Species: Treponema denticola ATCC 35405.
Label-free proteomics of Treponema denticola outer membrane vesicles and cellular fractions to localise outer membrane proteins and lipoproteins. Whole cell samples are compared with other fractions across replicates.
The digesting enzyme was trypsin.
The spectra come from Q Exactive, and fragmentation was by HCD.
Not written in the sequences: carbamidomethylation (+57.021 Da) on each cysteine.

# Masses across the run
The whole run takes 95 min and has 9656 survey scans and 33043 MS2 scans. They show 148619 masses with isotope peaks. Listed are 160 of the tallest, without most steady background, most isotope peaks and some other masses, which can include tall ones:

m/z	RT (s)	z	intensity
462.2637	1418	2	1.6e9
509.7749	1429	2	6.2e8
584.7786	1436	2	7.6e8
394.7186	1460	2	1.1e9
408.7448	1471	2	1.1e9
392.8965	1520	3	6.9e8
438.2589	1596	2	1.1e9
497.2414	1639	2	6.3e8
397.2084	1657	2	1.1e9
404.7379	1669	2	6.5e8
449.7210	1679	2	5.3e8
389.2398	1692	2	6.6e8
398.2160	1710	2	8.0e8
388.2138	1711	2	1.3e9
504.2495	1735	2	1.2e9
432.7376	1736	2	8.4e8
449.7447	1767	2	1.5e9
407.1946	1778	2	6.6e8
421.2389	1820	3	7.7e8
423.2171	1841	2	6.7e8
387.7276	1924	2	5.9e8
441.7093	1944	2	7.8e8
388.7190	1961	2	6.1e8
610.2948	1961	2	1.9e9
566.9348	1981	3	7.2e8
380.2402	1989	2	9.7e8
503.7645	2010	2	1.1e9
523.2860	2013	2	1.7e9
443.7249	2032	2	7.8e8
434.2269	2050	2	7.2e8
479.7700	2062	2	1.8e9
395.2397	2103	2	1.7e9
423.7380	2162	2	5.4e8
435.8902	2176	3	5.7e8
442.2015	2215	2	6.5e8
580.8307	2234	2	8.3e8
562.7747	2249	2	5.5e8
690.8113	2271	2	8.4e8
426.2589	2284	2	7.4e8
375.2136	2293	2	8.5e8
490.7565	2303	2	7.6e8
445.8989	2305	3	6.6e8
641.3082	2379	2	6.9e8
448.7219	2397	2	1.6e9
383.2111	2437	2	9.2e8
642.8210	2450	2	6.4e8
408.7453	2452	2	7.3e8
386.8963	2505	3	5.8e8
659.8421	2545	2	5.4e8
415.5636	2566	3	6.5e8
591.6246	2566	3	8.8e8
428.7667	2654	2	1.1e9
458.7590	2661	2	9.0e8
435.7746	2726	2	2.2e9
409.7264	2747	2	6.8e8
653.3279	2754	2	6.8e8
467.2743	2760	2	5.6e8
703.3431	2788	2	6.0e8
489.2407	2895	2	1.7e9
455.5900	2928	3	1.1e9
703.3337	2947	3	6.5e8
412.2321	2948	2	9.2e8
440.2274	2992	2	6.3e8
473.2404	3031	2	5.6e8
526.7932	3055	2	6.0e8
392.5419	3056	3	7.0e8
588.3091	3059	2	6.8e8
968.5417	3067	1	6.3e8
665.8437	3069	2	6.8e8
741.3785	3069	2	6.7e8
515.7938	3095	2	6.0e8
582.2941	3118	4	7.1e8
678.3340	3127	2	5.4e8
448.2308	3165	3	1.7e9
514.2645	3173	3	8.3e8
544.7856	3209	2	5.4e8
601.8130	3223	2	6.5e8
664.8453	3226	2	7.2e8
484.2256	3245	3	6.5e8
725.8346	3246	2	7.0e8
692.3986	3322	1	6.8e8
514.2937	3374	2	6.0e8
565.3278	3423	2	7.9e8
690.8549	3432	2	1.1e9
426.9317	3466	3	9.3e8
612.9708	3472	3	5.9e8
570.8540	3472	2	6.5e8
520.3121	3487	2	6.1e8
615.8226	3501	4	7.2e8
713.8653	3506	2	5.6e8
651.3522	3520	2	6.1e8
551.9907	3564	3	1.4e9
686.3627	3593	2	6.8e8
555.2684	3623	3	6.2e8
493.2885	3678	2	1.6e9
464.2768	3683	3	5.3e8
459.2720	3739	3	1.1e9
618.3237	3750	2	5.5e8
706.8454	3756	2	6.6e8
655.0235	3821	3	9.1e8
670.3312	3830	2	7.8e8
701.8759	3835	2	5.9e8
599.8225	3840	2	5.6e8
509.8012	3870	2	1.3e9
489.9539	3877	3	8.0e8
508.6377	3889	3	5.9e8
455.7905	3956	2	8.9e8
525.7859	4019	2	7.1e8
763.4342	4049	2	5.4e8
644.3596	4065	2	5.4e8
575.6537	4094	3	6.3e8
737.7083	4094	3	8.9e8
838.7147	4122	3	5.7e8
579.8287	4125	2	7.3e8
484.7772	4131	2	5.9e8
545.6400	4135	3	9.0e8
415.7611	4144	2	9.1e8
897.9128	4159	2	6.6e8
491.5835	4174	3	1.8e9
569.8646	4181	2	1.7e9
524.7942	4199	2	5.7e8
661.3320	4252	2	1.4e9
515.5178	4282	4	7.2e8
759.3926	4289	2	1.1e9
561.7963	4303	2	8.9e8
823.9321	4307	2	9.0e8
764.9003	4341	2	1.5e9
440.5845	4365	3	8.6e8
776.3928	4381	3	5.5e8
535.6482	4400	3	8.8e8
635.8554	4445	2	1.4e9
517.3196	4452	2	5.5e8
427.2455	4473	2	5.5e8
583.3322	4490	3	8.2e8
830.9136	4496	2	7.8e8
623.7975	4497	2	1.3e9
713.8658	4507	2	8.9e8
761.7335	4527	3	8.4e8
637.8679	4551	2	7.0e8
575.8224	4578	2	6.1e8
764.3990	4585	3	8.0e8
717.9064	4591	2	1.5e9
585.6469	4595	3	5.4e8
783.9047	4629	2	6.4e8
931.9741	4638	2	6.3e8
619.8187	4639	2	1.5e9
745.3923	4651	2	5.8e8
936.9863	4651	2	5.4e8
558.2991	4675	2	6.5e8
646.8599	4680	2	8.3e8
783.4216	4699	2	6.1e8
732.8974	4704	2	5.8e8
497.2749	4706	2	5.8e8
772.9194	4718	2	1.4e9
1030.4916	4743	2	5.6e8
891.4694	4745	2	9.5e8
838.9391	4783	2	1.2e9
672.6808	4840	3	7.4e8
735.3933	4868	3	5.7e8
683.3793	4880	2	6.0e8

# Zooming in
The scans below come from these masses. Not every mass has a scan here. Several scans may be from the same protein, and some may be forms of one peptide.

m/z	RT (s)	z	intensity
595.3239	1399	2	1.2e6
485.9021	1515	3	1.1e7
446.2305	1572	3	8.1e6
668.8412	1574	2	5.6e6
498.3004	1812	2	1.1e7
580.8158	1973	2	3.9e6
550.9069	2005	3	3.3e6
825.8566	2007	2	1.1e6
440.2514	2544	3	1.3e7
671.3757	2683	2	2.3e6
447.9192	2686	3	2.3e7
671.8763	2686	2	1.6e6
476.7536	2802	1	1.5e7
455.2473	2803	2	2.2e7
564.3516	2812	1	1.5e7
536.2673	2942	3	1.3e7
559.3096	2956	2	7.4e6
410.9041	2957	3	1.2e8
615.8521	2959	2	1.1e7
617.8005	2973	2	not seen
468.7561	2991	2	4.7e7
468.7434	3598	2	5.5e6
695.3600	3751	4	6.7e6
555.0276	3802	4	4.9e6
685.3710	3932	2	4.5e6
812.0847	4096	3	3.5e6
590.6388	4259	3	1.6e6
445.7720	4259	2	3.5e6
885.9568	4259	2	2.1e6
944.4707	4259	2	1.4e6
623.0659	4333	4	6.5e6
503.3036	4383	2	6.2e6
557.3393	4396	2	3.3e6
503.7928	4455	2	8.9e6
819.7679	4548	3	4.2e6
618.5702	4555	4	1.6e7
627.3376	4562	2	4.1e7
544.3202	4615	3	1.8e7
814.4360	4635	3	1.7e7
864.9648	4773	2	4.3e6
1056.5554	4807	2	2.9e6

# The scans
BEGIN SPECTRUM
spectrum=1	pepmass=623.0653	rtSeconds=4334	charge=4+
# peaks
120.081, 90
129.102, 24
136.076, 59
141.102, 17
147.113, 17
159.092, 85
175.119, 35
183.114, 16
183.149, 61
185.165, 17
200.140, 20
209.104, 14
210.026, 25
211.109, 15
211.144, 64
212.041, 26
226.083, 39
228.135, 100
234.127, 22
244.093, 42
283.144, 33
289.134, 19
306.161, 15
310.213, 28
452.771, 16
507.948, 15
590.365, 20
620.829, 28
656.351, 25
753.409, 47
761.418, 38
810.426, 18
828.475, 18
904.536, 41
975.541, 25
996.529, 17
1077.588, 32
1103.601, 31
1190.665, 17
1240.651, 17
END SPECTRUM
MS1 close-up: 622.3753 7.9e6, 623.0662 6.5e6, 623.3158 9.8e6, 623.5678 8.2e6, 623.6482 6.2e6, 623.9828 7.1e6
Rank 1: ENLWFYDPIAHQFTHSSLKR
Estimated confidence: highly likely, 90%
Peak assignments: 175.12 -> y1+ | 590.37 -> y5+ | 828.48 -> y7+ | 975.54 -> y8+ | 1103.60 -> y9+ | 1240.65 -> y10+ | 620.83 -> y10++ | 656.35 -> y11++ | 761.42 -> y13++ | 507.95 -> y13+++ | 244.09 -> b2+ | 200.14 -> y3-NH3++ | 810.43 -> y14-NH3++ | 226.08 -> b2-H2O+ | 183.15 -> int(PI-CO) | 209.10 -> int(AH) | 211.14 -> int(PI) | 228.14 -> int(NL) | 120.08 -> F immonium | 136.08 -> Y immonium | 159.09 -> W immonium

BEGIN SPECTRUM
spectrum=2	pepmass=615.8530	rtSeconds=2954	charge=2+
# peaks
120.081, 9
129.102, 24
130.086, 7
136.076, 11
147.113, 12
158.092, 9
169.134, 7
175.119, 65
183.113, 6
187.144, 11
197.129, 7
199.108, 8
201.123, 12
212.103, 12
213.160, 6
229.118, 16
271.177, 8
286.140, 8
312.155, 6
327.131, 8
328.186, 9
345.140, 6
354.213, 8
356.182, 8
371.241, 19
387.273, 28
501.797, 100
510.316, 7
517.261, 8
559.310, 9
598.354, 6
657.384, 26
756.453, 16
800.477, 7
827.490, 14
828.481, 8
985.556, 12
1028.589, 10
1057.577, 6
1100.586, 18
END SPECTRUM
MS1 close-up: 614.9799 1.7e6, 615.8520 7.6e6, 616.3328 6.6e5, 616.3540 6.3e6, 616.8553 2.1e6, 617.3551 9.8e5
Rank 1: IDGTAVFRPVR
Estimated confidence: almost certain, 99%
Peak assignments: 175.12 -> y1+ | 371.24 -> y3+ | 501.80 -> y9++ | 559.31 -> y10++ | 229.12 -> b2+ | 286.14 -> b3+ | 158.09 -> y1-NH3+ | 354.21 -> y3-NH3+ | 510.32 -> y4-NH3+ | 657.38 -> y5-NH3+ | 756.45 -> y6-NH3+ | 827.49 -> y7-NH3+ | 985.56 -> y9-NH3+ | 1100.59 -> y10-NH3+ | 201.12 -> a2+ | 169.13 -> int(PV-CO) | 197.13 -> int(PV) | 345.14 -> int(DGTA) | 120.08 -> F immonium

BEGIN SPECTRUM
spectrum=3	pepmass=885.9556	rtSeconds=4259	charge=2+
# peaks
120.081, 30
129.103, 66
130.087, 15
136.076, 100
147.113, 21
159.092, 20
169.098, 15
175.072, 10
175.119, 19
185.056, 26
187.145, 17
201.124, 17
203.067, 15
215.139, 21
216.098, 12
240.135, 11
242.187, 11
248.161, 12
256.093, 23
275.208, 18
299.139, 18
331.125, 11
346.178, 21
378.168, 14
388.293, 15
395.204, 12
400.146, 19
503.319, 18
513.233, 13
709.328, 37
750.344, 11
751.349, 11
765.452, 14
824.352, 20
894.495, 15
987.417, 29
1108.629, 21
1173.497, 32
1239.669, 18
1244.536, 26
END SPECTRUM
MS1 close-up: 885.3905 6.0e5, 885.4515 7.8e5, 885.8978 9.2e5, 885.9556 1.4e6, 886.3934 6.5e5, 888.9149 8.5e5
Rank 1: DSAGSLMTIEYVDLKK picked at isotope +1
Estimated confidence: almost certain, 99%
Peak assignments: 147.11 -> y1+ | 275.21 -> y2+ | 388.29 -> y3+ | 503.32 -> y4+ | 765.45 -> y6+ | 894.50 -> y7+ | 1108.63 -> y9+ | 1239.67 -> y10+ | 203.07 -> b2+ | 331.13 -> b4+ | 129.10 -> y1-H2O+ | 130.09 -> y1-NH3+ | 185.06 -> b2-H2O+ | 256.09 -> b3-H2O+ | 400.15 -> b5-H2O+ | 513.23 -> b6-H2O+ | 175.07 -> a2+ | 187.15 -> int(TI-CO) | 201.12 -> int(SL) | 215.14 -> int(TI) | 216.10 -> int(SAG) | 242.19 -> int(LK) | 346.18 -> int(LMT) | 378.17 -> int(YVD) | 136.08 -> Y immonium

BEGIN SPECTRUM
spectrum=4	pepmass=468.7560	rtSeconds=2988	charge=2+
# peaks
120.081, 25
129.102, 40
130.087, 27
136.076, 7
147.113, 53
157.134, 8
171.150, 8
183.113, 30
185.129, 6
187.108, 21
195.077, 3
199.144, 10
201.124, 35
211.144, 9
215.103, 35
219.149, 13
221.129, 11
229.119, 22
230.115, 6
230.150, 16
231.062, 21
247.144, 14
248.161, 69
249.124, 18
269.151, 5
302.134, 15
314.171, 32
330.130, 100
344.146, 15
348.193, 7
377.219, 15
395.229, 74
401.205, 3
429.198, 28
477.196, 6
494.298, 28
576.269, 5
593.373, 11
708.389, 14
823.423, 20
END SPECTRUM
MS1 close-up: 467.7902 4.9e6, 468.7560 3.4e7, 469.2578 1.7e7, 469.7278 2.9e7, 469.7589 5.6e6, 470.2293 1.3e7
Rank 1: IDDVVFTK
Estimated confidence: almost certain, 99%
Peak assignments: 147.11 -> y1+ | 248.16 -> y2+ | 395.23 -> y3+ | 494.30 -> y4+ | 708.39 -> y6+ | 823.42 -> y7+ | 229.12 -> b2+ | 344.15 -> b3+ | 129.10 -> y1-H2O+ | 130.09 -> y1-NH3+ | 230.15 -> y2-H2O+ | 377.22 -> y3-H2O+ | 201.12 -> a2+ | 171.15 -> int(VV-CO) | 187.11 -> int(DV-CO) | 199.14 -> int(VV) | 215.10 -> int(DV) | 219.15 -> int(VF-CO) | 221.13 -> int(FT-CO) | 231.06 -> int(DD) | 247.14 -> int(VF) | 249.12 -> int(FT) | 314.17 -> int(DVV) | 330.13 -> int(DDV) | 348.19 -> int(VFT) | 429.20 -> int(DDVV) | 120.08 -> F immonium

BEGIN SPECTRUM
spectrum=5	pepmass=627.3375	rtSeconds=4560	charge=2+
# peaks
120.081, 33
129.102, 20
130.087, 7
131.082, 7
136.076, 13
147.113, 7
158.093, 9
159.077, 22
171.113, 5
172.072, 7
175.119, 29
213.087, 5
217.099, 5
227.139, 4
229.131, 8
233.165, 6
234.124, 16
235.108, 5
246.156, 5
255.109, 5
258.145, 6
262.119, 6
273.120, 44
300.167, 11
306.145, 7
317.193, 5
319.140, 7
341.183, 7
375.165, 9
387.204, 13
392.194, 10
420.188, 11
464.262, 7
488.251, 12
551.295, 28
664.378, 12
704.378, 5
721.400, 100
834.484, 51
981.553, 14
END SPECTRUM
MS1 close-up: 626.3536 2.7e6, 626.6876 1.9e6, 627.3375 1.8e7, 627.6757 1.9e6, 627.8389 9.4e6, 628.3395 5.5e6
Rank 1: TGNFLGISFAAR
Estimated confidence: almost certain, 99%
Peak assignments: 175.12 -> y1+ | 246.16 -> y2+ | 317.19 -> y3+ | 464.26 -> y4+ | 551.30 -> y5+ | 664.38 -> y6+ | 721.40 -> y7+ | 834.48 -> y8+ | 981.55 -> y9+ | 159.08 -> b2+ | 273.12 -> b3+ | 420.19 -> b4+ | 158.09 -> y1-NH3+ | 229.13 -> y2-NH3+ | 300.17 -> y3-NH3+ | 704.38 -> y7-NH3+ | 255.11 -> b3-H2O+ | 131.08 -> a2+ | 392.19 -> a4+ | 171.11 -> int(LG) | 172.07 -> int(GN) | 217.10 -> int(SF-H2O) | 234.12 -> int(NF-CO) | 235.11 -> int(SF) | 258.15 -> int(GIS) | 262.12 -> int(NF) | 306.15 -> int(SFA) | 319.14 -> int(GNF) | 120.08 -> F immonium

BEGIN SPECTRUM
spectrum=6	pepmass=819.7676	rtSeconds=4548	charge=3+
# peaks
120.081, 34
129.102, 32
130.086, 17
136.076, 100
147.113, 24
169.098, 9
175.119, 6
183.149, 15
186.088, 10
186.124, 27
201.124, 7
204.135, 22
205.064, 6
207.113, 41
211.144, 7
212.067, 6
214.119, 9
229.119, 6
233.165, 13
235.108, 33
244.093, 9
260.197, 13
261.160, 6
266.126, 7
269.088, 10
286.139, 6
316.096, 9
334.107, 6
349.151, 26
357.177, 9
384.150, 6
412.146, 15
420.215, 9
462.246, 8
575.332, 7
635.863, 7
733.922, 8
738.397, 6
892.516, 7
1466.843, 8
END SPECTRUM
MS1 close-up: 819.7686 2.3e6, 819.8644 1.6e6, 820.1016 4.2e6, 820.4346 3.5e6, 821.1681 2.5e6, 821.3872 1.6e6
Rank 1: YANVEGM[+15.9949]PLPVHQIYINELIK
Estimated confidence: highly likely, 90%
Peak assignments: 147.11 -> y1+ | 260.20 -> y2+ | 892.52 -> y7+ | 635.86 -> y10++ | 1466.84 -> y12+ | 733.92 -> y12++ | 235.11 -> b2+ | 349.15 -> b3+ | 129.10 -> y1-H2O+ | 130.09 -> y1-NH3+ | 207.11 -> a2+ | 183.15 -> int(PL-CO) | 186.09 -> int(AN) | 186.12 -> int(NV-CO) | 201.12 -> int(VE-CO) | 205.06 -> int(GM[+15.9949]) | 211.14 -> int(PL) | 214.12 -> int(NV) | 229.12 -> int(VE) | 244.09 -> int(NE) | 266.13 -> int(HQ) | 286.14 -> int(VEG) | 316.10 -> int(EGM[+15.9949]-H2O) | 334.11 -> int(EGM[+15.9949]) | 357.18 -> int(INE) | 462.25 -> int(PVHQ) | 575.33 -> int(PVHQI) | 738.40 -> int(PVHQIY) | 136.08 -> Y immonium

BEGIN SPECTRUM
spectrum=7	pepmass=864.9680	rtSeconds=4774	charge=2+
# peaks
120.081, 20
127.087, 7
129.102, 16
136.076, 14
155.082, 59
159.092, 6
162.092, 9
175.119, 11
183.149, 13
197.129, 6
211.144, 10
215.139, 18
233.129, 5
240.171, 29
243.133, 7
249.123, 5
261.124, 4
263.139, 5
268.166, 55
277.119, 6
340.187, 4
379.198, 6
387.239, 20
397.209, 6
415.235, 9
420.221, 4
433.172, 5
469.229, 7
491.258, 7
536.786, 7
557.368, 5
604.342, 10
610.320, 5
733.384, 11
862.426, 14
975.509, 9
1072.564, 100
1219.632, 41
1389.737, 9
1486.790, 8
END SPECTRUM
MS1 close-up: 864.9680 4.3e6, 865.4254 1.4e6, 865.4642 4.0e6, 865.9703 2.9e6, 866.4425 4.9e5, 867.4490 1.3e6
Rank 1: ELPGIFPIEEIASSAR
Estimated confidence: highly likely, 90%
Peak assignments: 175.12 -> y1+ | 420.22 -> y4+ | 491.26 -> y5+ | 604.34 -> y6+ | 733.38 -> y7+ | 862.43 -> y8+ | 975.51 -> y9+ | 1072.56 -> y10+ | 536.79 -> y10++ | 1219.63 -> y11+ | 610.32 -> y11++ | 1389.74 -> y13+ | 1486.79 -> y14+ | 243.13 -> b2+ | 340.19 -> b3+ | 397.21 -> b4+ | 379.20 -> b4-H2O+ | 215.14 -> a2+ | 127.09 -> int(PG-CO) | 155.08 -> int(PG) | 183.15 -> int(LP-CO) | 211.14 -> int(LP) | 268.17 -> int(LPG) | 415.24 -> int(PGIF) | 469.23 -> int(PIEE) | 120.08 -> F immonium

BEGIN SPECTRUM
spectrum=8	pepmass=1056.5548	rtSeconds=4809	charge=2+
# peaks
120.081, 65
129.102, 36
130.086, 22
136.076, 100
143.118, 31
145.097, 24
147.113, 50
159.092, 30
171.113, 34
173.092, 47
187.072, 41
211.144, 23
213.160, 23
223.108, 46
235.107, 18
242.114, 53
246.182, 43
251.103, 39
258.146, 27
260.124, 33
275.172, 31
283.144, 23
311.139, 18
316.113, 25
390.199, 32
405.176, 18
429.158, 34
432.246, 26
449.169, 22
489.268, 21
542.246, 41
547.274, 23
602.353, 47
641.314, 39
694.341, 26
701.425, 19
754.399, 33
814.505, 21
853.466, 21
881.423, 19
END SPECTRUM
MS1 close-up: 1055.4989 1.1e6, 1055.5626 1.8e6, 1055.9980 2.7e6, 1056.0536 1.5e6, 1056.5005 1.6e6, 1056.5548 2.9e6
Rank 1: TASYFSPSDEIVLVLVDQK picked at isotope +1
Estimated confidence: almost certain, 99%
Peak assignments: 147.11 -> y1+ | 275.17 -> y2+ | 390.20 -> y3+ | 489.27 -> y4+ | 602.35 -> y5+ | 701.43 -> y6+ | 814.51 -> y7+ | 173.09 -> b2+ | 260.12 -> b3+ | 129.10 -> y1-H2O+ | 130.09 -> y1-NH3+ | 258.15 -> y2-NH3+ | 242.11 -> b3-H2O+ | 405.18 -> b4-H2O+ | 145.10 -> a2+ | 213.16 -> int(IV) | 223.11 -> int(SY-CO) | 235.11 -> int(FS) | 251.10 -> int(SY) | 283.14 -> int(YF-CO) | 311.14 -> int(YF) | 542.25 -> int(PSDEI) | 641.31 -> int(PSDEIV) | 120.08 -> F immonium | 136.08 -> Y immonium

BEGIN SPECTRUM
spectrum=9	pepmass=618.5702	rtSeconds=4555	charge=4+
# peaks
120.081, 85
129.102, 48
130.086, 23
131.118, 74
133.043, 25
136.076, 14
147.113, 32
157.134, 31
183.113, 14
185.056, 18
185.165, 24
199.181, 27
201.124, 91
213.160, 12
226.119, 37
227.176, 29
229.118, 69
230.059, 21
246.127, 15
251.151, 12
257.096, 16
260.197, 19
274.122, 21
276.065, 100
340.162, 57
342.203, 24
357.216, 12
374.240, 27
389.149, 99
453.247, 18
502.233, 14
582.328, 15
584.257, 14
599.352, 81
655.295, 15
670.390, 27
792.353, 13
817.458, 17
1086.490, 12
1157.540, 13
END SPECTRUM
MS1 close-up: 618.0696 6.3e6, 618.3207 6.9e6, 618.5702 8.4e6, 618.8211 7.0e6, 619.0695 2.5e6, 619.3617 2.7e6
Rank 1: not identified

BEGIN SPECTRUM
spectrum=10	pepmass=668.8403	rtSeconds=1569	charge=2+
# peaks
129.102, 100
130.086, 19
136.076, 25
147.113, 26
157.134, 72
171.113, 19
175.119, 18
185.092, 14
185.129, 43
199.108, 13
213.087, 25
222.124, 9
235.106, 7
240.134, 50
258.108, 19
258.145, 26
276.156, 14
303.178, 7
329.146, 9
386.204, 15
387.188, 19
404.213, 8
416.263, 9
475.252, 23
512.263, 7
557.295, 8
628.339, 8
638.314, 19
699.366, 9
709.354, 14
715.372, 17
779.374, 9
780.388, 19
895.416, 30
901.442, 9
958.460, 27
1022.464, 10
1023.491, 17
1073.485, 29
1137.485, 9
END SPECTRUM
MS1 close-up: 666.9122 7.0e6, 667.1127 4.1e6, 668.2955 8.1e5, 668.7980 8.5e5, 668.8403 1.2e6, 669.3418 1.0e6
Rank 1: ALEKDAAYAQEK
Estimated confidence: almost certain, 99%
Peak assignments: 147.11 -> y1+ | 276.16 -> y2+ | 404.21 -> y3+ | 475.25 -> y4+ | 638.31 -> y5+ | 709.35 -> y6+ | 780.39 -> y7+ | 895.42 -> y8+ | 512.26 -> y9++ | 185.13 -> b2+ | 557.30 -> b5+ | 699.37 -> b7+ | 129.10 -> y1-H2O+ | 130.09 -> y1-NH3+ | 258.15 -> y2-H2O+ | 386.20 -> y3-H2O+ | 387.19 -> y3-NH3+ | 157.13 -> a2+ | 235.11 -> int(AY) | 258.11 -> int(QE) | 329.15 -> int(AQE) | 136.08 -> Y immonium

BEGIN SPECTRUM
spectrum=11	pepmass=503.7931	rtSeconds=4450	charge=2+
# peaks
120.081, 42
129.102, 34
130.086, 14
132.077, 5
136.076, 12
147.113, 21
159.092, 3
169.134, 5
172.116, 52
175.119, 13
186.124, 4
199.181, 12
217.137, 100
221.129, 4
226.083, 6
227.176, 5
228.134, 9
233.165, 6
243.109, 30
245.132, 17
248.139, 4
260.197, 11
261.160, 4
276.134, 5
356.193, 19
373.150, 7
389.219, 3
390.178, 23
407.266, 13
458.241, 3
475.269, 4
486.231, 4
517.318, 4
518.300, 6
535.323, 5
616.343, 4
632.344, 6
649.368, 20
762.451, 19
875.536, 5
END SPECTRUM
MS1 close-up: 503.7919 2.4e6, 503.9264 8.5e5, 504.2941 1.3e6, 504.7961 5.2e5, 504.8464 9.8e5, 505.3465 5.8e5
Rank 1: MLINQFLK
Estimated confidence: almost certain, 99%
Peak assignments: 147.11 -> y1+ | 260.20 -> y2+ | 407.27 -> y3+ | 535.32 -> y4+ | 649.37 -> y5+ | 762.45 -> y6+ | 875.54 -> y7+ | 245.13 -> b2+ | 129.10 -> y1-H2O+ | 130.09 -> y1-NH3+ | 517.32 -> y4-H2O+ | 518.30 -> y4-NH3+ | 632.34 -> y5-NH3+ | 217.14 -> a2+ | 199.18 -> int(LI-CO) | 227.18 -> int(LI) | 228.13 -> int(IN) | 233.17 -> int(FL-CO) | 243.11 -> int(NQ) | 248.14 -> int(QF-CO) | 261.16 -> int(FL) | 276.13 -> int(QF) | 356.19 -> int(INQ) | 389.22 -> int(QFL) | 390.18 -> int(NQF) | 120.08 -> F immonium

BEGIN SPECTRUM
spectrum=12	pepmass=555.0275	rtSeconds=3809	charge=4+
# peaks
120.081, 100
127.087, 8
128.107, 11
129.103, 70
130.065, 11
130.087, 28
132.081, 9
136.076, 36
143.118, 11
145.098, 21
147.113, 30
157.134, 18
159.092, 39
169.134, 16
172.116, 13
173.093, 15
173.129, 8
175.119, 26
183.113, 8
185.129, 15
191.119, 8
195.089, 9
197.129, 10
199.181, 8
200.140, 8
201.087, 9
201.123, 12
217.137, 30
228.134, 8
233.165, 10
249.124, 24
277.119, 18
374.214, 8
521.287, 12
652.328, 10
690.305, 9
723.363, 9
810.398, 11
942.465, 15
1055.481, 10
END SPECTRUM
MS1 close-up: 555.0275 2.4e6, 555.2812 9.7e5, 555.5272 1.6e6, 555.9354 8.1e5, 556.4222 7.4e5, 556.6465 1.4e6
Rank 1: LAFENDPVEFINASHKEEK
Estimated confidence: about even, 60%
Peak assignments: 147.11 -> y1+ | 942.47 -> y8+ | 185.13 -> b2+ | 690.31 -> b6+ | 129.10 -> y1-H2O+ | 130.09 -> y1-NH3+ | 130.07 -> y2-NH3++ | 652.33 -> y5-H2O+ | 810.40 -> y7-H2O+ | 157.13 -> a2+ | 120.08 -> F immonium

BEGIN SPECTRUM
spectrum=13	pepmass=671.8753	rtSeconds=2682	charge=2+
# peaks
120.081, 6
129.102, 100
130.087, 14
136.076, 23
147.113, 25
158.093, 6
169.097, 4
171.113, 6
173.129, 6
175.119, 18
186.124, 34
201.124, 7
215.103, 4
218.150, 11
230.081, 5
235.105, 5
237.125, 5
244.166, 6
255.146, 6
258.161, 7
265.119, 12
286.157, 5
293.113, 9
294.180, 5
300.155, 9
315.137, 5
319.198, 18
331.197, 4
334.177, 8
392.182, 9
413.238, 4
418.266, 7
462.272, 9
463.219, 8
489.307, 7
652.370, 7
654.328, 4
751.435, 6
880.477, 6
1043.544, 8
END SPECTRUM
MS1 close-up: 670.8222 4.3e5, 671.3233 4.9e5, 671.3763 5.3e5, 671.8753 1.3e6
Rank 1: LGKYEVYAVTAK picked at isotope +1
Estimated confidence: almost certain, 99%
Peak assignments: 147.11 -> y1+ | 218.15 -> y2+ | 319.20 -> y3+ | 418.27 -> y4+ | 489.31 -> y5+ | 652.37 -> y6+ | 751.44 -> y7+ | 880.48 -> y8+ | 1043.54 -> y9+ | 171.11 -> b2+ | 462.27 -> b4+ | 129.10 -> y1-H2O+ | 130.09 -> y1-NH3+ | 201.12 -> y2-NH3+ | 334.18 -> int(VYA) | 392.18 -> int(YEV) | 463.22 -> int(EVYA) | 136.08 -> Y immonium

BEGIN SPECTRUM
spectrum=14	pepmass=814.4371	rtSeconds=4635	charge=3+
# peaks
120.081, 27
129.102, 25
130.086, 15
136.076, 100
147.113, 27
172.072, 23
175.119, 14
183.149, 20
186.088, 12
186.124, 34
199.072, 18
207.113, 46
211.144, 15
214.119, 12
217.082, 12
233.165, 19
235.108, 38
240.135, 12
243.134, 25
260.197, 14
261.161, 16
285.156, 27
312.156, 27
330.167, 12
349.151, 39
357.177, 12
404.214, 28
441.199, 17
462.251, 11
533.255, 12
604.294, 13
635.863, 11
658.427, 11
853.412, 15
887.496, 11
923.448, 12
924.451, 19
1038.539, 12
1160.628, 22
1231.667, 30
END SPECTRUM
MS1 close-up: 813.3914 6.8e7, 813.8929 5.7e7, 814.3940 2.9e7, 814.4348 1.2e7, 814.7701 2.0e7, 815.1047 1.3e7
Compared with scan 6, this peptide measures about 15.99 Da lighter. The peaks in common include that scan's b2+, b3+, y1+, y2+ and y10++.
Rank 1: YANVEGMPLPVHQIYINELIK
Estimated confidence: highly likely, 90%
Peak assignments: 147.11 -> y1+ | 260.20 -> y2+ | 635.86 -> y10++ | 235.11 -> b2+ | 349.15 -> b3+ | 129.10 -> y1-H2O+ | 130.09 -> y1-NH3+ | 207.11 -> a2+ | 285.16 -> int(ANV) | 357.18 -> int(INE) | 462.25 -> int(PVHQ) | 136.08 -> Y immonium
Apparently also in the isolation window: ESLEMLATFAEGAEK (2+), giving 217.08 -> b2+ | 330.17 -> b3+ | 404.21 -> y4+ | 533.26 -> y5+ | 604.29 -> y6+ | 923.45 -> y9+

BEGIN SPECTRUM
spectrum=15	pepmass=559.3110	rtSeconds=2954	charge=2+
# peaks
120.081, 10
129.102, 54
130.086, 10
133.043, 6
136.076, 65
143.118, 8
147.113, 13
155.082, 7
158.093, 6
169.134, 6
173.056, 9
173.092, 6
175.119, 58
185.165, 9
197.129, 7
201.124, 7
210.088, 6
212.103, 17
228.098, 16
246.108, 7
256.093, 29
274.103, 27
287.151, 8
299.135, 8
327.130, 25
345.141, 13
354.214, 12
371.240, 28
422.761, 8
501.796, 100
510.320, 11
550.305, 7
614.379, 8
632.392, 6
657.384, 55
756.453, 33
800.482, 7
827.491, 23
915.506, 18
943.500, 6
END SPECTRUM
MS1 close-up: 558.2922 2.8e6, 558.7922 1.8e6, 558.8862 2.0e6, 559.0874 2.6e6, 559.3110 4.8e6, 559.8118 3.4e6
Against scan 2, the neutral mass is about 113.08 Da lighter. The peaks in common include scan 2's y1+, y3+ and y9++. Moved by the same mass: scan 2's b3+ to 173.06 (b2+ here).
Rank 1: DGTAVFRPVR
Estimated confidence: almost certain, 99%
Peak assignments: 175.12 -> y1+ | 371.24 -> y3+ | 422.76 -> y7++ | 501.80 -> y9++ | 173.06 -> b2+ | 274.10 -> b3+ | 345.14 -> b4+ | 943.50 -> b9+ | 158.09 -> y1-NH3+ | 354.21 -> y3-NH3+ | 510.32 -> y4-NH3+ | 657.38 -> y5-NH3+ | 756.45 -> y6-NH3+ | 827.49 -> y7-NH3+ | 256.09 -> b3-H2O+ | 327.13 -> b4-H2O+ | 246.11 -> a3+ | 915.51 -> a9+ | 550.31 -> prec-H2O++ | 155.08 -> int(TA-H2O) | 169.13 -> int(PV-CO) | 173.09 -> int(TA) | 197.13 -> int(PV) | 120.08 -> F immonium

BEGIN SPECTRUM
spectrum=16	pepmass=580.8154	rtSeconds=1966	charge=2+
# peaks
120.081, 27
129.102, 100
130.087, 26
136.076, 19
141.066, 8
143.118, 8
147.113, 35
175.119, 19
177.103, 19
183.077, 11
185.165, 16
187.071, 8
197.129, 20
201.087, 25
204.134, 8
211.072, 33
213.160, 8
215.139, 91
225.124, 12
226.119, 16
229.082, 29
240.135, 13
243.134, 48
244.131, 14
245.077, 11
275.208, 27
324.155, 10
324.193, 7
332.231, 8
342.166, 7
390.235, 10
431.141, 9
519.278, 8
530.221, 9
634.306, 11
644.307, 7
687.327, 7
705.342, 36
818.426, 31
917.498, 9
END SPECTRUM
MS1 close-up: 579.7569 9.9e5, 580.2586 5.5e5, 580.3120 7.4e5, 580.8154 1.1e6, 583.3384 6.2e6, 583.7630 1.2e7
Rank 1: ELVLADEDKK picked at isotope +1
Estimated confidence: almost certain, 99%
Peak assignments: 147.11 -> y1+ | 275.21 -> y2+ | 390.24 -> y3+ | 519.28 -> y4+ | 634.31 -> y5+ | 705.34 -> y6+ | 818.43 -> y7+ | 917.50 -> y8+ | 243.13 -> b2+ | 129.10 -> y1-H2O+ | 130.09 -> y1-NH3+ | 687.33 -> y6-H2O+ | 225.12 -> b2-H2O+ | 324.19 -> b3-H2O+ | 215.14 -> a2+ | 185.17 -> int(LV-CO) | 187.07 -> int(AD) | 213.16 -> int(LV) | 244.13 -> int(DK) | 245.08 -> int(DE) | 431.14 -> int(ADED)

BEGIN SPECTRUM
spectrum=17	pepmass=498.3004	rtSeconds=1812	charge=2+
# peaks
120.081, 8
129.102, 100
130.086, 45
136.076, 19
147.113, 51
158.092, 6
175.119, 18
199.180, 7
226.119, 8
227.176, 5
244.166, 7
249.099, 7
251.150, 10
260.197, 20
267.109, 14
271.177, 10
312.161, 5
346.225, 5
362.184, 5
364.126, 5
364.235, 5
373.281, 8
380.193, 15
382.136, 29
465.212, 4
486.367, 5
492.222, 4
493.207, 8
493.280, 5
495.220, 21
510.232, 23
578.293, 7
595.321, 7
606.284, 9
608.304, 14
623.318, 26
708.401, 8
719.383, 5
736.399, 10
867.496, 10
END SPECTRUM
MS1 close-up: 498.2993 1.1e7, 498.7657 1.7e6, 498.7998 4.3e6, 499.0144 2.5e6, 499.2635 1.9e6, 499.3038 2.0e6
Rank 1: KDEHLLLK
Estimated confidence: almost certain, 99%
Peak assignments: 147.11 -> y1+ | 260.20 -> y2+ | 373.28 -> y3+ | 486.37 -> y4+ | 867.50 -> y7+ | 510.23 -> b4+ | 623.32 -> b5+ | 312.16 -> b5++ | 736.40 -> b6+ | 129.10 -> y1-H2O+ | 130.09 -> y1-NH3+ | 226.12 -> b2-H2O+ | 492.22 -> b4-H2O+ | 493.21 -> b4-NH3+ | 606.28 -> b5-NH3+ | 595.32 -> a5+ | 708.40 -> a6+ | 199.18 -> int(LL-CO) | 227.18 -> int(LL) | 249.10 -> int(EH-H2O) | 251.15 -> int(HL) | 267.11 -> int(EH) | 362.18 -> int(EHL-H2O) | 364.13 -> int(DEH-H2O) | 364.24 -> int(HLL) | 380.19 -> int(EHL) | 382.14 -> int(DEH) | 493.28 -> int(EHLL) | 495.22 -> int(DEHL)

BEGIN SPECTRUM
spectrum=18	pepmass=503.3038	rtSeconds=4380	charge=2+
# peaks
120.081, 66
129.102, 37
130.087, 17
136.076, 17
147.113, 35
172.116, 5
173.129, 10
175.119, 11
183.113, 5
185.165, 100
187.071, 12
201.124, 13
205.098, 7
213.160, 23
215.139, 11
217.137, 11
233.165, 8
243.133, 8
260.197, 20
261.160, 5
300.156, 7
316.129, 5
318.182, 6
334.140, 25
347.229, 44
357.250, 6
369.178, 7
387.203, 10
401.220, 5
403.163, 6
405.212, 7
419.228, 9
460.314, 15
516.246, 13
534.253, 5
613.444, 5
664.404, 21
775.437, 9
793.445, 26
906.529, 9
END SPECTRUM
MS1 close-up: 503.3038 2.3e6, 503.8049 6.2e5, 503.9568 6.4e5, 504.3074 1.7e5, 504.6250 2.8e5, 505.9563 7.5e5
Rank 1: VLEGFISLK
Estimated confidence: almost certain, 99%
Peak assignments: 147.11 -> y1+ | 260.20 -> y2+ | 347.23 -> y3+ | 460.31 -> y4+ | 664.40 -> y6+ | 793.45 -> y7+ | 906.53 -> y8+ | 213.16 -> b2+ | 129.10 -> y1-H2O+ | 130.09 -> y1-NH3+ | 775.44 -> y7-H2O+ | 185.17 -> a2+ | 173.13 -> int(IS-CO) | 183.11 -> int(IS-H2O) | 187.07 -> int(EG) | 201.12 -> int(IS) | 205.10 -> int(GF) | 215.14 -> int(LE-CO) | 233.17 -> int(FI-CO) | 243.13 -> int(LE) | 261.16 -> int(FI) | 300.16 -> int(LEG) | 316.13 -> int(EGF-H2O) | 318.18 -> int(GFI) | 334.14 -> int(EGF) | 405.21 -> int(GFIS) | 120.08 -> F immonium

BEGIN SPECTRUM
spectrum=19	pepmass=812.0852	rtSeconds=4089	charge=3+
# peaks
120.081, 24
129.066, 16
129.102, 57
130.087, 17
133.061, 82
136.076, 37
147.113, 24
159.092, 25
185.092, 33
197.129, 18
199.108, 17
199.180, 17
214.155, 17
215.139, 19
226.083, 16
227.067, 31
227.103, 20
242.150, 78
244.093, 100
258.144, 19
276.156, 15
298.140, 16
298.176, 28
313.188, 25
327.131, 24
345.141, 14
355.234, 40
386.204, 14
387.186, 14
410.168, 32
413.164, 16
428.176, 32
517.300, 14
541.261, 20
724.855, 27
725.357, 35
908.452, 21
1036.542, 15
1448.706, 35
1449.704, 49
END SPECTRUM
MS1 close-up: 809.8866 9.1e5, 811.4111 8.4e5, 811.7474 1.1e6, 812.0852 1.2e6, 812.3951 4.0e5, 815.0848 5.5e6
Rank 1: DQTTLIQLAPEADKGNGYLQEK picked at isotope +2
Estimated confidence: highly likely, 90%
Peak assignments: 147.11 -> y1+ | 276.16 -> y2+ | 517.30 -> y4+ | 908.45 -> y8+ | 1036.54 -> y9+ | 1448.71 -> y13+ | 724.86 -> y13++ | 244.09 -> b2+ | 345.14 -> b3+ | 129.10 -> y1-H2O+ | 130.09 -> y1-NH3+ | 258.14 -> y2-H2O+ | 386.20 -> y3-H2O+ | 387.19 -> y3-NH3+ | 226.08 -> b2-H2O+ | 227.07 -> b2-NH3+ | 327.13 -> b3-H2O+ | 428.18 -> b4-H2O+ | 541.26 -> b5-H2O+ | 197.13 -> int(TL-H2O) | 199.11 -> int(PE-CO) | 214.16 -> int(IQ-CO) | 215.14 -> int(TL) | 227.10 -> int(PE) | 242.15 -> int(IQ) | 298.14 -> int(APE) | 313.19 -> int(QLA) | 355.23 -> int(LIQ) | 413.16 -> int(PEAD) | 136.08 -> Y immonium | 725.36 -> y13++ isotope | 1449.70 -> y13+ isotope

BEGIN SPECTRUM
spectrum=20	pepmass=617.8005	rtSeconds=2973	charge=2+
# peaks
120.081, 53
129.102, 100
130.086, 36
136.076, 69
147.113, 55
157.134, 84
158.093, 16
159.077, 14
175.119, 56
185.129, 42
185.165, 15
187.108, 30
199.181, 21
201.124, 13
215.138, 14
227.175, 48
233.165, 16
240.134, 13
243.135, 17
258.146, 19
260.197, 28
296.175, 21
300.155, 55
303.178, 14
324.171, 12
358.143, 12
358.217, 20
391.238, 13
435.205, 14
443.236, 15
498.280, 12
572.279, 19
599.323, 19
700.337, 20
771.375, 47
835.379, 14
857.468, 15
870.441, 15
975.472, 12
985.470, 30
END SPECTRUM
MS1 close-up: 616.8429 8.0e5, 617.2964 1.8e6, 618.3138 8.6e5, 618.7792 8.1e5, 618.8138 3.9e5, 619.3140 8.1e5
Rank 1: SALEAAWACQK
Estimated confidence: highly likely, 90%
Peak assignments: 147.11 -> y1+ | 435.21 -> y3+ | 159.08 -> b2+ | 129.10 -> y1-H2O+ | 130.09 -> y1-NH3+ | 258.15 -> y2-NH3+

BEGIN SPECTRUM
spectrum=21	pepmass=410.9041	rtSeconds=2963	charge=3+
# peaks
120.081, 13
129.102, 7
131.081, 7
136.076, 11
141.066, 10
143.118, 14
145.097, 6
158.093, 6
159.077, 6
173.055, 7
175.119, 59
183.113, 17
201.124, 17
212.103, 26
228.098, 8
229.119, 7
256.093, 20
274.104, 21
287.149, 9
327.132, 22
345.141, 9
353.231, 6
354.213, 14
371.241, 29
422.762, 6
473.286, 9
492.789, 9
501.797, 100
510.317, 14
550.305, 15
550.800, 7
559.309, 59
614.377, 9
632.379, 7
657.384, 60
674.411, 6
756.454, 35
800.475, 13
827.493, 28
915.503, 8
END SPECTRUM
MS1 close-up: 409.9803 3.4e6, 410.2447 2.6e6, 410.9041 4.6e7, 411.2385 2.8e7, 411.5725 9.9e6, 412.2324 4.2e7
The same neutral mass as scan 2, in a different charge state and at about the same time. Shared peaks include scan 2's b2+, y1+, y3+, y9++ and y10++.
Rank 1: IDGTAVFRPVR
Estimated confidence: almost certain, 99%
Peak assignments: 175.12 -> y1+ | 371.24 -> y3+ | 674.41 -> y5+ | 422.76 -> y7++ | 473.29 -> y8++ | 501.80 -> y9++ | 559.31 -> y10++ | 229.12 -> b2+ | 158.09 -> y1-NH3+ | 353.23 -> y3-H2O+ | 354.21 -> y3-NH3+ | 510.32 -> y4-NH3+ | 657.38 -> y5-NH3+ | 756.45 -> y6-NH3+ | 827.49 -> y7-NH3+ | 492.79 -> y9-H2O++ | 550.31 -> y10-H2O++ | 550.80 -> y10-NH3++ | 201.12 -> a2+ | 131.08 -> int(GT-CO) | 141.07 -> int(GT-H2O) | 159.08 -> int(GT) | 173.06 -> int(DG) | 256.09 -> int(DGT-H2O) | 274.10 -> int(DGT) | 345.14 -> int(DGTA) | 120.08 -> F immonium

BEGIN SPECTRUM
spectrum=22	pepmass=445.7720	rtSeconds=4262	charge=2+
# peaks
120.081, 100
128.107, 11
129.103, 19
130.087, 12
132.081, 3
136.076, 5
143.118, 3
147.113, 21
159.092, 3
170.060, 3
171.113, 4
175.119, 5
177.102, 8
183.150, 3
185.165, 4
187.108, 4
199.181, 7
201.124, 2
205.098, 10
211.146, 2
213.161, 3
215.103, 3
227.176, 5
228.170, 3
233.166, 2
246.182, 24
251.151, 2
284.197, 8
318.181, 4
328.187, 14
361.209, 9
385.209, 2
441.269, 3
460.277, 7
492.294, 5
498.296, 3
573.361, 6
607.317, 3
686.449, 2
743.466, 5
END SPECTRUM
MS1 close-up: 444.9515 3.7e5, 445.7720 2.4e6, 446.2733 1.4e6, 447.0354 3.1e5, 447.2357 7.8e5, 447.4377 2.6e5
Rank 1: FGLLVDVK
Estimated confidence: almost certain, 99%
Peak assignments: 147.11 -> y1+ | 246.18 -> y2+ | 361.21 -> y3+ | 460.28 -> y4+ | 573.36 -> y5+ | 686.45 -> y6+ | 743.47 -> y7+ | 205.10 -> b2+ | 318.18 -> b3+ | 129.10 -> y1-H2O+ | 130.09 -> y1-NH3+ | 228.17 -> y2-H2O+ | 177.10 -> a2+ | 143.12 -> int(GL-CO) | 171.11 -> int(GL) | 185.17 -> int(LV-CO) | 187.11 -> int(VD-CO) | 199.18 -> int(LL-CO) | 213.16 -> int(LV) | 215.10 -> int(VD) | 227.18 -> int(LL) | 284.20 -> int(GLL) | 328.19 -> int(LVD) | 441.27 -> int(LLVD) | 120.08 -> F immonium

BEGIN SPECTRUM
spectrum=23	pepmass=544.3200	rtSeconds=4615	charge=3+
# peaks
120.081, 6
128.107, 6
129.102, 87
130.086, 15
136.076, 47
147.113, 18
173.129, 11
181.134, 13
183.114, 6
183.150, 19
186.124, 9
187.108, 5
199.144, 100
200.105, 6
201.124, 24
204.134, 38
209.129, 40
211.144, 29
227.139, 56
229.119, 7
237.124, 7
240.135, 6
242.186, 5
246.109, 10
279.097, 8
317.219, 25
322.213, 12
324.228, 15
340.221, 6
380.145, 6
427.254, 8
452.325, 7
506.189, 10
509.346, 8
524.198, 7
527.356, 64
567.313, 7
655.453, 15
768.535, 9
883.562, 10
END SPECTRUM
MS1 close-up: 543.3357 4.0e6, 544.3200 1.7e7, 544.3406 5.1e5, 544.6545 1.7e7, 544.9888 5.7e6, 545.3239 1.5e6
Rank 1: not identified

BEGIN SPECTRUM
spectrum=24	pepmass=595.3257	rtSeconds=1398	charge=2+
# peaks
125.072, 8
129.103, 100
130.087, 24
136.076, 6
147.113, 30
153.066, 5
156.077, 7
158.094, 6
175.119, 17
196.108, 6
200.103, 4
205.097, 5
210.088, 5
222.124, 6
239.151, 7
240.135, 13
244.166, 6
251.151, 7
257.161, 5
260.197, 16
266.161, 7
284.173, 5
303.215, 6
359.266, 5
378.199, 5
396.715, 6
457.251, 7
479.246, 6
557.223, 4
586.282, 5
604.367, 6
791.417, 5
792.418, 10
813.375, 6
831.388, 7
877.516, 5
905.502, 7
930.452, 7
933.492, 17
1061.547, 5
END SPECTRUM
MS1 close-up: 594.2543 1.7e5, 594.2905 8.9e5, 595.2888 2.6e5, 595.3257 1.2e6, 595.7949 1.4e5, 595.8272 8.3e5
Rank 1: KQAEESGTVLK
Estimated confidence: almost certain, 99%
Peak assignments: 147.11 -> y1+ | 260.20 -> y2+ | 359.27 -> y3+ | 604.37 -> y6+ | 933.49 -> y9+ | 1061.55 -> y10+ | 257.16 -> b2+ | 586.28 -> b5+ | 831.39 -> b8+ | 930.45 -> b9+ | 129.10 -> y1-H2O+ | 130.09 -> y1-NH3+ | 239.15 -> b2-H2O+ | 240.14 -> b2-NH3+ | 813.38 -> b8-H2O+

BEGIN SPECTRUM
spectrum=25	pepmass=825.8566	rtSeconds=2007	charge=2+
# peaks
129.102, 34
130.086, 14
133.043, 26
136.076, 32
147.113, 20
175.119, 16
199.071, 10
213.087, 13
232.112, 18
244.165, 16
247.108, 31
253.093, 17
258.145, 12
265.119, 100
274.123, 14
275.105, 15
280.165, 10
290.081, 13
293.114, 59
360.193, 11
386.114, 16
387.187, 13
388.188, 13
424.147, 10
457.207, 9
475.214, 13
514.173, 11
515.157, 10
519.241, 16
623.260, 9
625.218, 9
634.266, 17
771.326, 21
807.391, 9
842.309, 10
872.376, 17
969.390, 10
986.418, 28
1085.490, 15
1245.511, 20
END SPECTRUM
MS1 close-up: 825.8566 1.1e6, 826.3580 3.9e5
Rank 1: EYICVNTHDDQEK
Estimated confidence: almost certain, 99%
Peak assignments: 147.11 -> y1+ | 519.24 -> y4+ | 634.27 -> y5+ | 771.33 -> y6+ | 872.38 -> y7+ | 986.42 -> y8+ | 1085.49 -> y9+ | 1245.51 -> y10+ | 623.26 -> y10++ | 293.11 -> b2+ | 129.10 -> y1-H2O+ | 130.09 -> y1-NH3+ | 258.15 -> y2-H2O+ | 387.19 -> y3-NH3+ | 969.39 -> y8-NH3+ | 275.11 -> b2-H2O+ | 388.19 -> b3-H2O+ | 265.12 -> a2+ | 253.09 -> int(HD) | 274.12 -> int(IC) | 133.04 -> C(cam) immonium | 136.08 -> Y immonium

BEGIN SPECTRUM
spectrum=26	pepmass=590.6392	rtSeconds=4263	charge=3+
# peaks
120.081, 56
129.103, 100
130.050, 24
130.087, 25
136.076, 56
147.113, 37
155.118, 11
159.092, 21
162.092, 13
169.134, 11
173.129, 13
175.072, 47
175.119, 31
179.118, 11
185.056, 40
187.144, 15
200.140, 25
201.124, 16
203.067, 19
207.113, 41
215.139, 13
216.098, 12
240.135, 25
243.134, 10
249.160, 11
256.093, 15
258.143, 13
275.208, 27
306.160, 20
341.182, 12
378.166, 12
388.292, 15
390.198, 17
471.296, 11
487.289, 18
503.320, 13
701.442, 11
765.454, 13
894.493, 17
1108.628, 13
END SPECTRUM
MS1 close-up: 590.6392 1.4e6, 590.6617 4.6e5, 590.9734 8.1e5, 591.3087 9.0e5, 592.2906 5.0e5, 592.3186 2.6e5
Rank 1: DSAGSLMTIEYVDLKK
Estimated confidence: almost certain, 99%
Peak assignments: 147.11 -> y1+ | 275.21 -> y2+ | 388.29 -> y3+ | 503.32 -> y4+ | 765.45 -> y6+ | 894.49 -> y7+ | 1108.63 -> y9+ | 203.07 -> b2+ | 129.10 -> y1-H2O+ | 130.09 -> y1-NH3+ | 185.06 -> b2-H2O+ | 256.09 -> b3-H2O+ | 175.07 -> a2+ | 216.10 -> int(SAG) | 240.14 -> int(GSL-H2O) | 258.14 -> int(GSL) | 378.17 -> int(YVD) | 136.08 -> Y immonium

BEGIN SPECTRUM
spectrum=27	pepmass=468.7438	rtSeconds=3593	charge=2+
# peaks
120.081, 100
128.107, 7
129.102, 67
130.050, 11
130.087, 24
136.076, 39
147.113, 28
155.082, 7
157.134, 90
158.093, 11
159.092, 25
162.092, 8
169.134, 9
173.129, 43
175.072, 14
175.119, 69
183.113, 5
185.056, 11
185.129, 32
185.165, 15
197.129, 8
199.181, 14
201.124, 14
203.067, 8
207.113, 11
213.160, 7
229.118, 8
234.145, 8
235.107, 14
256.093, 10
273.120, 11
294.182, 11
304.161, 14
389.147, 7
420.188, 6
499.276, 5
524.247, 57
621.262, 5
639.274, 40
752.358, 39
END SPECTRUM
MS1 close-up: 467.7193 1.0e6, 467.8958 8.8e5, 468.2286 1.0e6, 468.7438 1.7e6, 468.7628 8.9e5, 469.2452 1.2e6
Rank 1: ALLDSFDR
Estimated confidence: almost certain, 99%
Peak assignments: 175.12 -> y1+ | 524.25 -> y4+ | 639.27 -> y5+ | 752.36 -> y6+ | 185.13 -> b2+ | 158.09 -> y1-NH3+ | 273.12 -> y2-NH3+ | 420.19 -> y3-NH3+ | 621.26 -> y5-H2O+ | 157.13 -> a2+ | 175.07 -> int(DS-CO) | 185.06 -> int(DS-H2O) | 201.12 -> int(LD-CO) | 203.07 -> int(DS) | 207.11 -> int(SF-CO) | 229.12 -> int(LD) | 235.11 -> int(SF) | 120.08 -> F immonium

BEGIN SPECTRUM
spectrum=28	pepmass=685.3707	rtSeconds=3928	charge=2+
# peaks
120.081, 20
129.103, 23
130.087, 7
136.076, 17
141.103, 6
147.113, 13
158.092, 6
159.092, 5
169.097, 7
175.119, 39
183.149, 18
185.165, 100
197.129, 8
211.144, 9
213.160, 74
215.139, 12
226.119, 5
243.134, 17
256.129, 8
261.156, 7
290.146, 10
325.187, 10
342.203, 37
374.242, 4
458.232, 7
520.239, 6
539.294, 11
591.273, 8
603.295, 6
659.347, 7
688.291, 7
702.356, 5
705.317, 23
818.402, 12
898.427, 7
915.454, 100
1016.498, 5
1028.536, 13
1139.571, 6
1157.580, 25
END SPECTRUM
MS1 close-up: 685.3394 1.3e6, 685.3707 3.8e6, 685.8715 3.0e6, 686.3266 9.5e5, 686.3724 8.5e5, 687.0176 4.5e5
Rank 1: VIELPINATEDR
Estimated confidence: almost certain, 99%
Peak assignments: 175.12 -> y1+ | 290.15 -> y2+ | 520.24 -> y4+ | 591.27 -> y5+ | 705.32 -> y6+ | 818.40 -> y7+ | 915.45 -> y8+ | 458.23 -> y8++ | 1028.54 -> y9+ | 1157.58 -> y10+ | 213.16 -> b2+ | 342.20 -> b3+ | 158.09 -> y1-NH3+ | 688.29 -> y6-NH3+ | 898.43 -> y8-NH3+ | 1139.57 -> y10-H2O+ | 185.17 -> a2+ | 183.15 -> int(LP-CO) | 211.14 -> int(LP) | 215.14 -> int(IE-CO) | 243.13 -> int(IE) | 325.19 -> int(PIN)

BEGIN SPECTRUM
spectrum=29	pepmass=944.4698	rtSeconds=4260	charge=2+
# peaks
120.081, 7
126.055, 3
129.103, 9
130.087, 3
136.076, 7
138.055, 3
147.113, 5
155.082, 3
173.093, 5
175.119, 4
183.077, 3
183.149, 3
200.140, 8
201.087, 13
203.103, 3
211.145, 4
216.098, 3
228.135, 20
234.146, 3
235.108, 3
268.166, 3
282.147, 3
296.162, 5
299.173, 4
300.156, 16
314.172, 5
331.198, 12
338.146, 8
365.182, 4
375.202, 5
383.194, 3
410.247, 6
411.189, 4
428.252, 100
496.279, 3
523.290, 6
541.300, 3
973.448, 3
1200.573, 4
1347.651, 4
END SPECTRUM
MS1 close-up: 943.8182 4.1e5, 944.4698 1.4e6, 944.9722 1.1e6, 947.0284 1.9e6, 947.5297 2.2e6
Rank 1: EALNIFVQTEEADPPSK
Estimated confidence: almost certain, 99%
Peak assignments: 147.11 -> y1+ | 234.15 -> y2+ | 331.20 -> y3+ | 428.25 -> y4+ | 973.45 -> y9+ | 1200.57 -> y11+ | 1347.65 -> y12+ | 201.09 -> b2+ | 314.17 -> b3+ | 541.30 -> b5+ | 129.10 -> y1-H2O+ | 130.09 -> y1-NH3+ | 183.08 -> b2-H2O+ | 296.16 -> b3-H2O+ | 411.19 -> b4-NH3+ | 523.29 -> b5-H2O+ | 173.09 -> a2+ | 200.14 -> int(LN-CO) | 228.14 -> int(LN) | 282.15 -> int(PPS) | 299.17 -> int(ALN) | 375.20 -> int(NIF) | 120.08 -> F immonium

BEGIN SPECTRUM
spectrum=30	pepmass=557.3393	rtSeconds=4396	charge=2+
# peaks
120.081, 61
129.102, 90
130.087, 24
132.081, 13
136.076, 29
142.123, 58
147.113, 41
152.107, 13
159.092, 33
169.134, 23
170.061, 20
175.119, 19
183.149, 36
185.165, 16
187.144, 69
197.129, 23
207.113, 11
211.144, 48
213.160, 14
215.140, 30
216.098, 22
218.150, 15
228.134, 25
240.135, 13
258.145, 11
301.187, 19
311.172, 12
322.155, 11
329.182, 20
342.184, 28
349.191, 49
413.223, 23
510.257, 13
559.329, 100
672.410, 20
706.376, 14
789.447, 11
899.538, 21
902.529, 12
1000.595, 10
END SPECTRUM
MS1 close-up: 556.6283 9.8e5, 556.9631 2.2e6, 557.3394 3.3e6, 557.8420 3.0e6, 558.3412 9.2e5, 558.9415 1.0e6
Rank 1: ITGGLLPIMAK
Estimated confidence: almost certain, 99%
Peak assignments: 147.11 -> y1+ | 218.15 -> y2+ | 349.19 -> y3+ | 559.33 -> y5+ | 672.41 -> y6+ | 899.54 -> y9+ | 1000.60 -> y10+ | 215.14 -> b2+ | 329.18 -> b4+ | 129.10 -> y1-H2O+ | 130.09 -> y1-NH3+ | 197.13 -> b2-H2O+ | 311.17 -> b4-H2O+ | 187.14 -> a2+ | 301.19 -> a4+ | 216.10 -> int(TGG) | 228.13 -> int(GGL) | 342.18 -> int(PIM) | 413.22 -> int(PIMA)

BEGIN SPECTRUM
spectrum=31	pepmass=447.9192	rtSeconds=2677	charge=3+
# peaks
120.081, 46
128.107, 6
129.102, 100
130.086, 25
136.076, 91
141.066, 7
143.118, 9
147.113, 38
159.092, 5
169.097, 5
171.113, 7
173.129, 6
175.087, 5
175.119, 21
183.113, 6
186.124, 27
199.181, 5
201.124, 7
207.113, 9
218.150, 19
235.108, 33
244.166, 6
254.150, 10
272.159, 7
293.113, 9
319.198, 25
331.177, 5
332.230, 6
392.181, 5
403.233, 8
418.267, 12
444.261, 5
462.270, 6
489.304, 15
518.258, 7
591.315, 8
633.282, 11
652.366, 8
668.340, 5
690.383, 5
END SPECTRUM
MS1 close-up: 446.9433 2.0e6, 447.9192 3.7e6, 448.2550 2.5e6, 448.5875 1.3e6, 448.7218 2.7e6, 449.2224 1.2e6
Rank 1: LGKYEVYAVTAK
Estimated confidence: almost certain, 99%
Peak assignments: 147.11 -> y1+ | 218.15 -> y2+ | 319.20 -> y3+ | 418.27 -> y4+ | 489.30 -> y5+ | 652.37 -> y6+ | 171.11 -> b2+ | 462.27 -> b4+ | 591.32 -> b5+ | 690.38 -> b6+ | 129.10 -> y1-H2O+ | 130.09 -> y1-NH3+ | 201.12 -> y2-NH3+ | 444.26 -> b4-H2O+ | 143.12 -> a2+ | 186.12 -> int(GK) | 207.11 -> int(YA-CO) | 235.11 -> int(YA) | 254.15 -> int(AVT-H2O) | 272.16 -> int(AVT) | 293.11 -> int(YE) | 392.18 -> int(YEV) | 136.08 -> Y immonium

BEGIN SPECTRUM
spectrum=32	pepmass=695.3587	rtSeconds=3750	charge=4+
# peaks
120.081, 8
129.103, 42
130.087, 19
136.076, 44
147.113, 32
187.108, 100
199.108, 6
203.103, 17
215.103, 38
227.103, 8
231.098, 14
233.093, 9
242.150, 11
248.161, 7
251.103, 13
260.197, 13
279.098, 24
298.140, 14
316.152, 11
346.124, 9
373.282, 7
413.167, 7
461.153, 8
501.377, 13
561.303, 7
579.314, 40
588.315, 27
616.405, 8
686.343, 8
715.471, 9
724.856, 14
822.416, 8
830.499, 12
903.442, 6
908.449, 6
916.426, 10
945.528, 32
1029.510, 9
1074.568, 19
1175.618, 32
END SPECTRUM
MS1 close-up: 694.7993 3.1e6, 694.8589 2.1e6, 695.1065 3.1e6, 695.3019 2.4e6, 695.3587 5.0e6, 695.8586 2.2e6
Rank 1: DTKDQTTLIQLAPEADKGNGYLQEK picked at isotope +2
Estimated confidence: about even, 60%
Peak assignments: 147.11 -> y1+ | 908.45 -> y8+ | 724.86 -> y13++ | 903.44 -> b8+ | 129.10 -> y1-H2O+ | 130.09 -> y1-NH3+ | 136.08 -> Y immonium

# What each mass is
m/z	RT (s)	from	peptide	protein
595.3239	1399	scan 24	KQAEESGTVLK	Adenylate/guanylate cyclase catalytic domain protein (Q73QN2)
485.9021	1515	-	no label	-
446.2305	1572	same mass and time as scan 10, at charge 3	ALEKDAAYAQEK	Uncharacterized protein TP-0789 domain-containing protein (Q73LL3)
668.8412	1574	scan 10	ALEKDAAYAQEK	Uncharacterized protein TP-0789 domain-containing protein (Q73LL3)
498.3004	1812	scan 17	KDEHLLLK	Uncharacterized protein TP-0789 domain-containing protein (Q73LL3)
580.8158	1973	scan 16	ELVLADEDKK picked at isotope +1	mgtE
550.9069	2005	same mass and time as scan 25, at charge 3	EYICVNTHDDQEK	mgtE
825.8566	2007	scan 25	EYICVNTHDDQEK	mgtE
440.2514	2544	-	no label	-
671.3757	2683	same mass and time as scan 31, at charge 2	LGKYEVYAVTAK	Uncharacterized protein TP-0789 domain-containing protein (Q73LL3)
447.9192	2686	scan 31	LGKYEVYAVTAK	Uncharacterized protein TP-0789 domain-containing protein (Q73LL3)
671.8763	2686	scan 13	LGKYEVYAVTAK picked at isotope +1	Uncharacterized protein TP-0789 domain-containing protein (Q73LL3)
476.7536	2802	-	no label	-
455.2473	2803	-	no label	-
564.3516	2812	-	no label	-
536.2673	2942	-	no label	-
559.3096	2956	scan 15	DGTAVFRPVR	Outer membrane protein beta-barrel domain-containing protein (Q73RS1)
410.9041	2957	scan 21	IDGTAVFRPVR	Outer membrane protein beta-barrel domain-containing protein (Q73RS1)
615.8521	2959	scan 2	IDGTAVFRPVR	Outer membrane protein beta-barrel domain-containing protein (Q73RS1)
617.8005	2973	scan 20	SALEAAWACQK	Adenylate/guanylate cyclase catalytic domain protein (Q73QN2)
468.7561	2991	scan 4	IDDVVFTK	Uncharacterized protein TP-0789 domain-containing protein (Q73LL3)
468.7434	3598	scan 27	ALLDSFDR	Adenylate/guanylate cyclase catalytic domain protein (Q73QN2)
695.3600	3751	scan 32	DTKDQTTLIQLAPEADKGNGYLQEK picked at isotope +2 (uncertain)	Uncharacterized protein TP-0789 domain-containing protein (Q73LL3), if the peptide is right
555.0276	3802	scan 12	LAFENDPVEFINASHKEEK (uncertain)	Magnesium chelatase, subunit D/I family (Q73PP6), if the peptide is right
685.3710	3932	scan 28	VIELPINATEDR	Magnesium chelatase, subunit D/I family (Q73PP6)
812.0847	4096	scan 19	DQTTLIQLAPEADKGNGYLQEK picked at isotope +2	Uncharacterized protein TP-0789 domain-containing protein (Q73LL3)
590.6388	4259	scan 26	DSAGSLMTIEYVDLKK	mgtE
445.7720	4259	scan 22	FGLLVDVK	Magnesium chelatase, subunit D/I family (Q73PP6)
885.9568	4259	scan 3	DSAGSLMTIEYVDLKK picked at isotope +1	mgtE
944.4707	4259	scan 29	EALNIFVQTEEADPPSK	Adenylate/guanylate cyclase catalytic domain protein (Q73QN2)
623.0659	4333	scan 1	ENLWFYDPIAHQFTHSSLKR	Uncharacterized protein TP-0789 domain-containing protein (Q73LL3)
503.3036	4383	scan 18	VLEGFISLK	mgtE
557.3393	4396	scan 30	ITGGLLPIMAK	mgtE
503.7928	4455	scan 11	MLINQFLK	mgtE
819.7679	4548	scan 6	YANVEGM[+15.9949]PLPVHQIYINELIK	Uncharacterized protein TP-0789 domain-containing protein (Q73LL3)
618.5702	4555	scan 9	no label	-
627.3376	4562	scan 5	TGNFLGISFAAR	Outer membrane protein beta-barrel domain-containing protein (Q73RS1)
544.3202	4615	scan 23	no label	-
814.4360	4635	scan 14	YANVEGMPLPVHQIYINELIK	Uncharacterized protein TP-0789 domain-containing protein (Q73LL3)
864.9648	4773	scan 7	ELPGIFPIEEIASSAR	Adenylate/guanylate cyclase catalytic domain protein (Q73QN2)
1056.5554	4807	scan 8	TASYFSPSDEIVLVLVDQK picked at isotope +1	Adenylate/guanylate cyclase catalytic domain protein (Q73QN2)

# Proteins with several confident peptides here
- Scans 1, 4, 6, 10, 13, 14, 17, 19 and 31: 7 peptides of Uncharacterized protein TP-0789 domain-containing protein (TDE_1849, Q73LL3). These scans cover residues 78-119, 151-174, 179-186, 205-225 and 241-248 of its 255 residues. Scan 32 may belong here too.
- Scans 2, 5, 15 and 21: 3 peptides of Outer membrane protein beta-barrel domain-containing protein (TDE_0014, Q73RS1). These scans cover residues 32-42 and 191-202 of its 205 residues.
- Scans 3, 11, 16, 18, 25, 26 and 30: 6 peptides of Magnesium transporter MgtE (mgtE, Q73J58). These scans cover residues 120-127, 131-146, 178-196, 204-216 and 404-414 of its 452 residues.
- Scans 7, 8, 20, 24, 27 and 29: 6 peptides of Adenylate/guanylate cyclase catalytic domain protein (TDE_0411, Q73QN2). These scans cover residues 42-60, 161-176, 506-516, 590-600, 632-639 and 651-667 of its 694 residues.
- Scans 22 and 28: 2 peptides of Magnesium chelatase, subunit D/I family (TDE_0751, Q73PP6). These scans cover residues 64-75 and 167-174 of its 309 residues. Scan 12 may belong here too.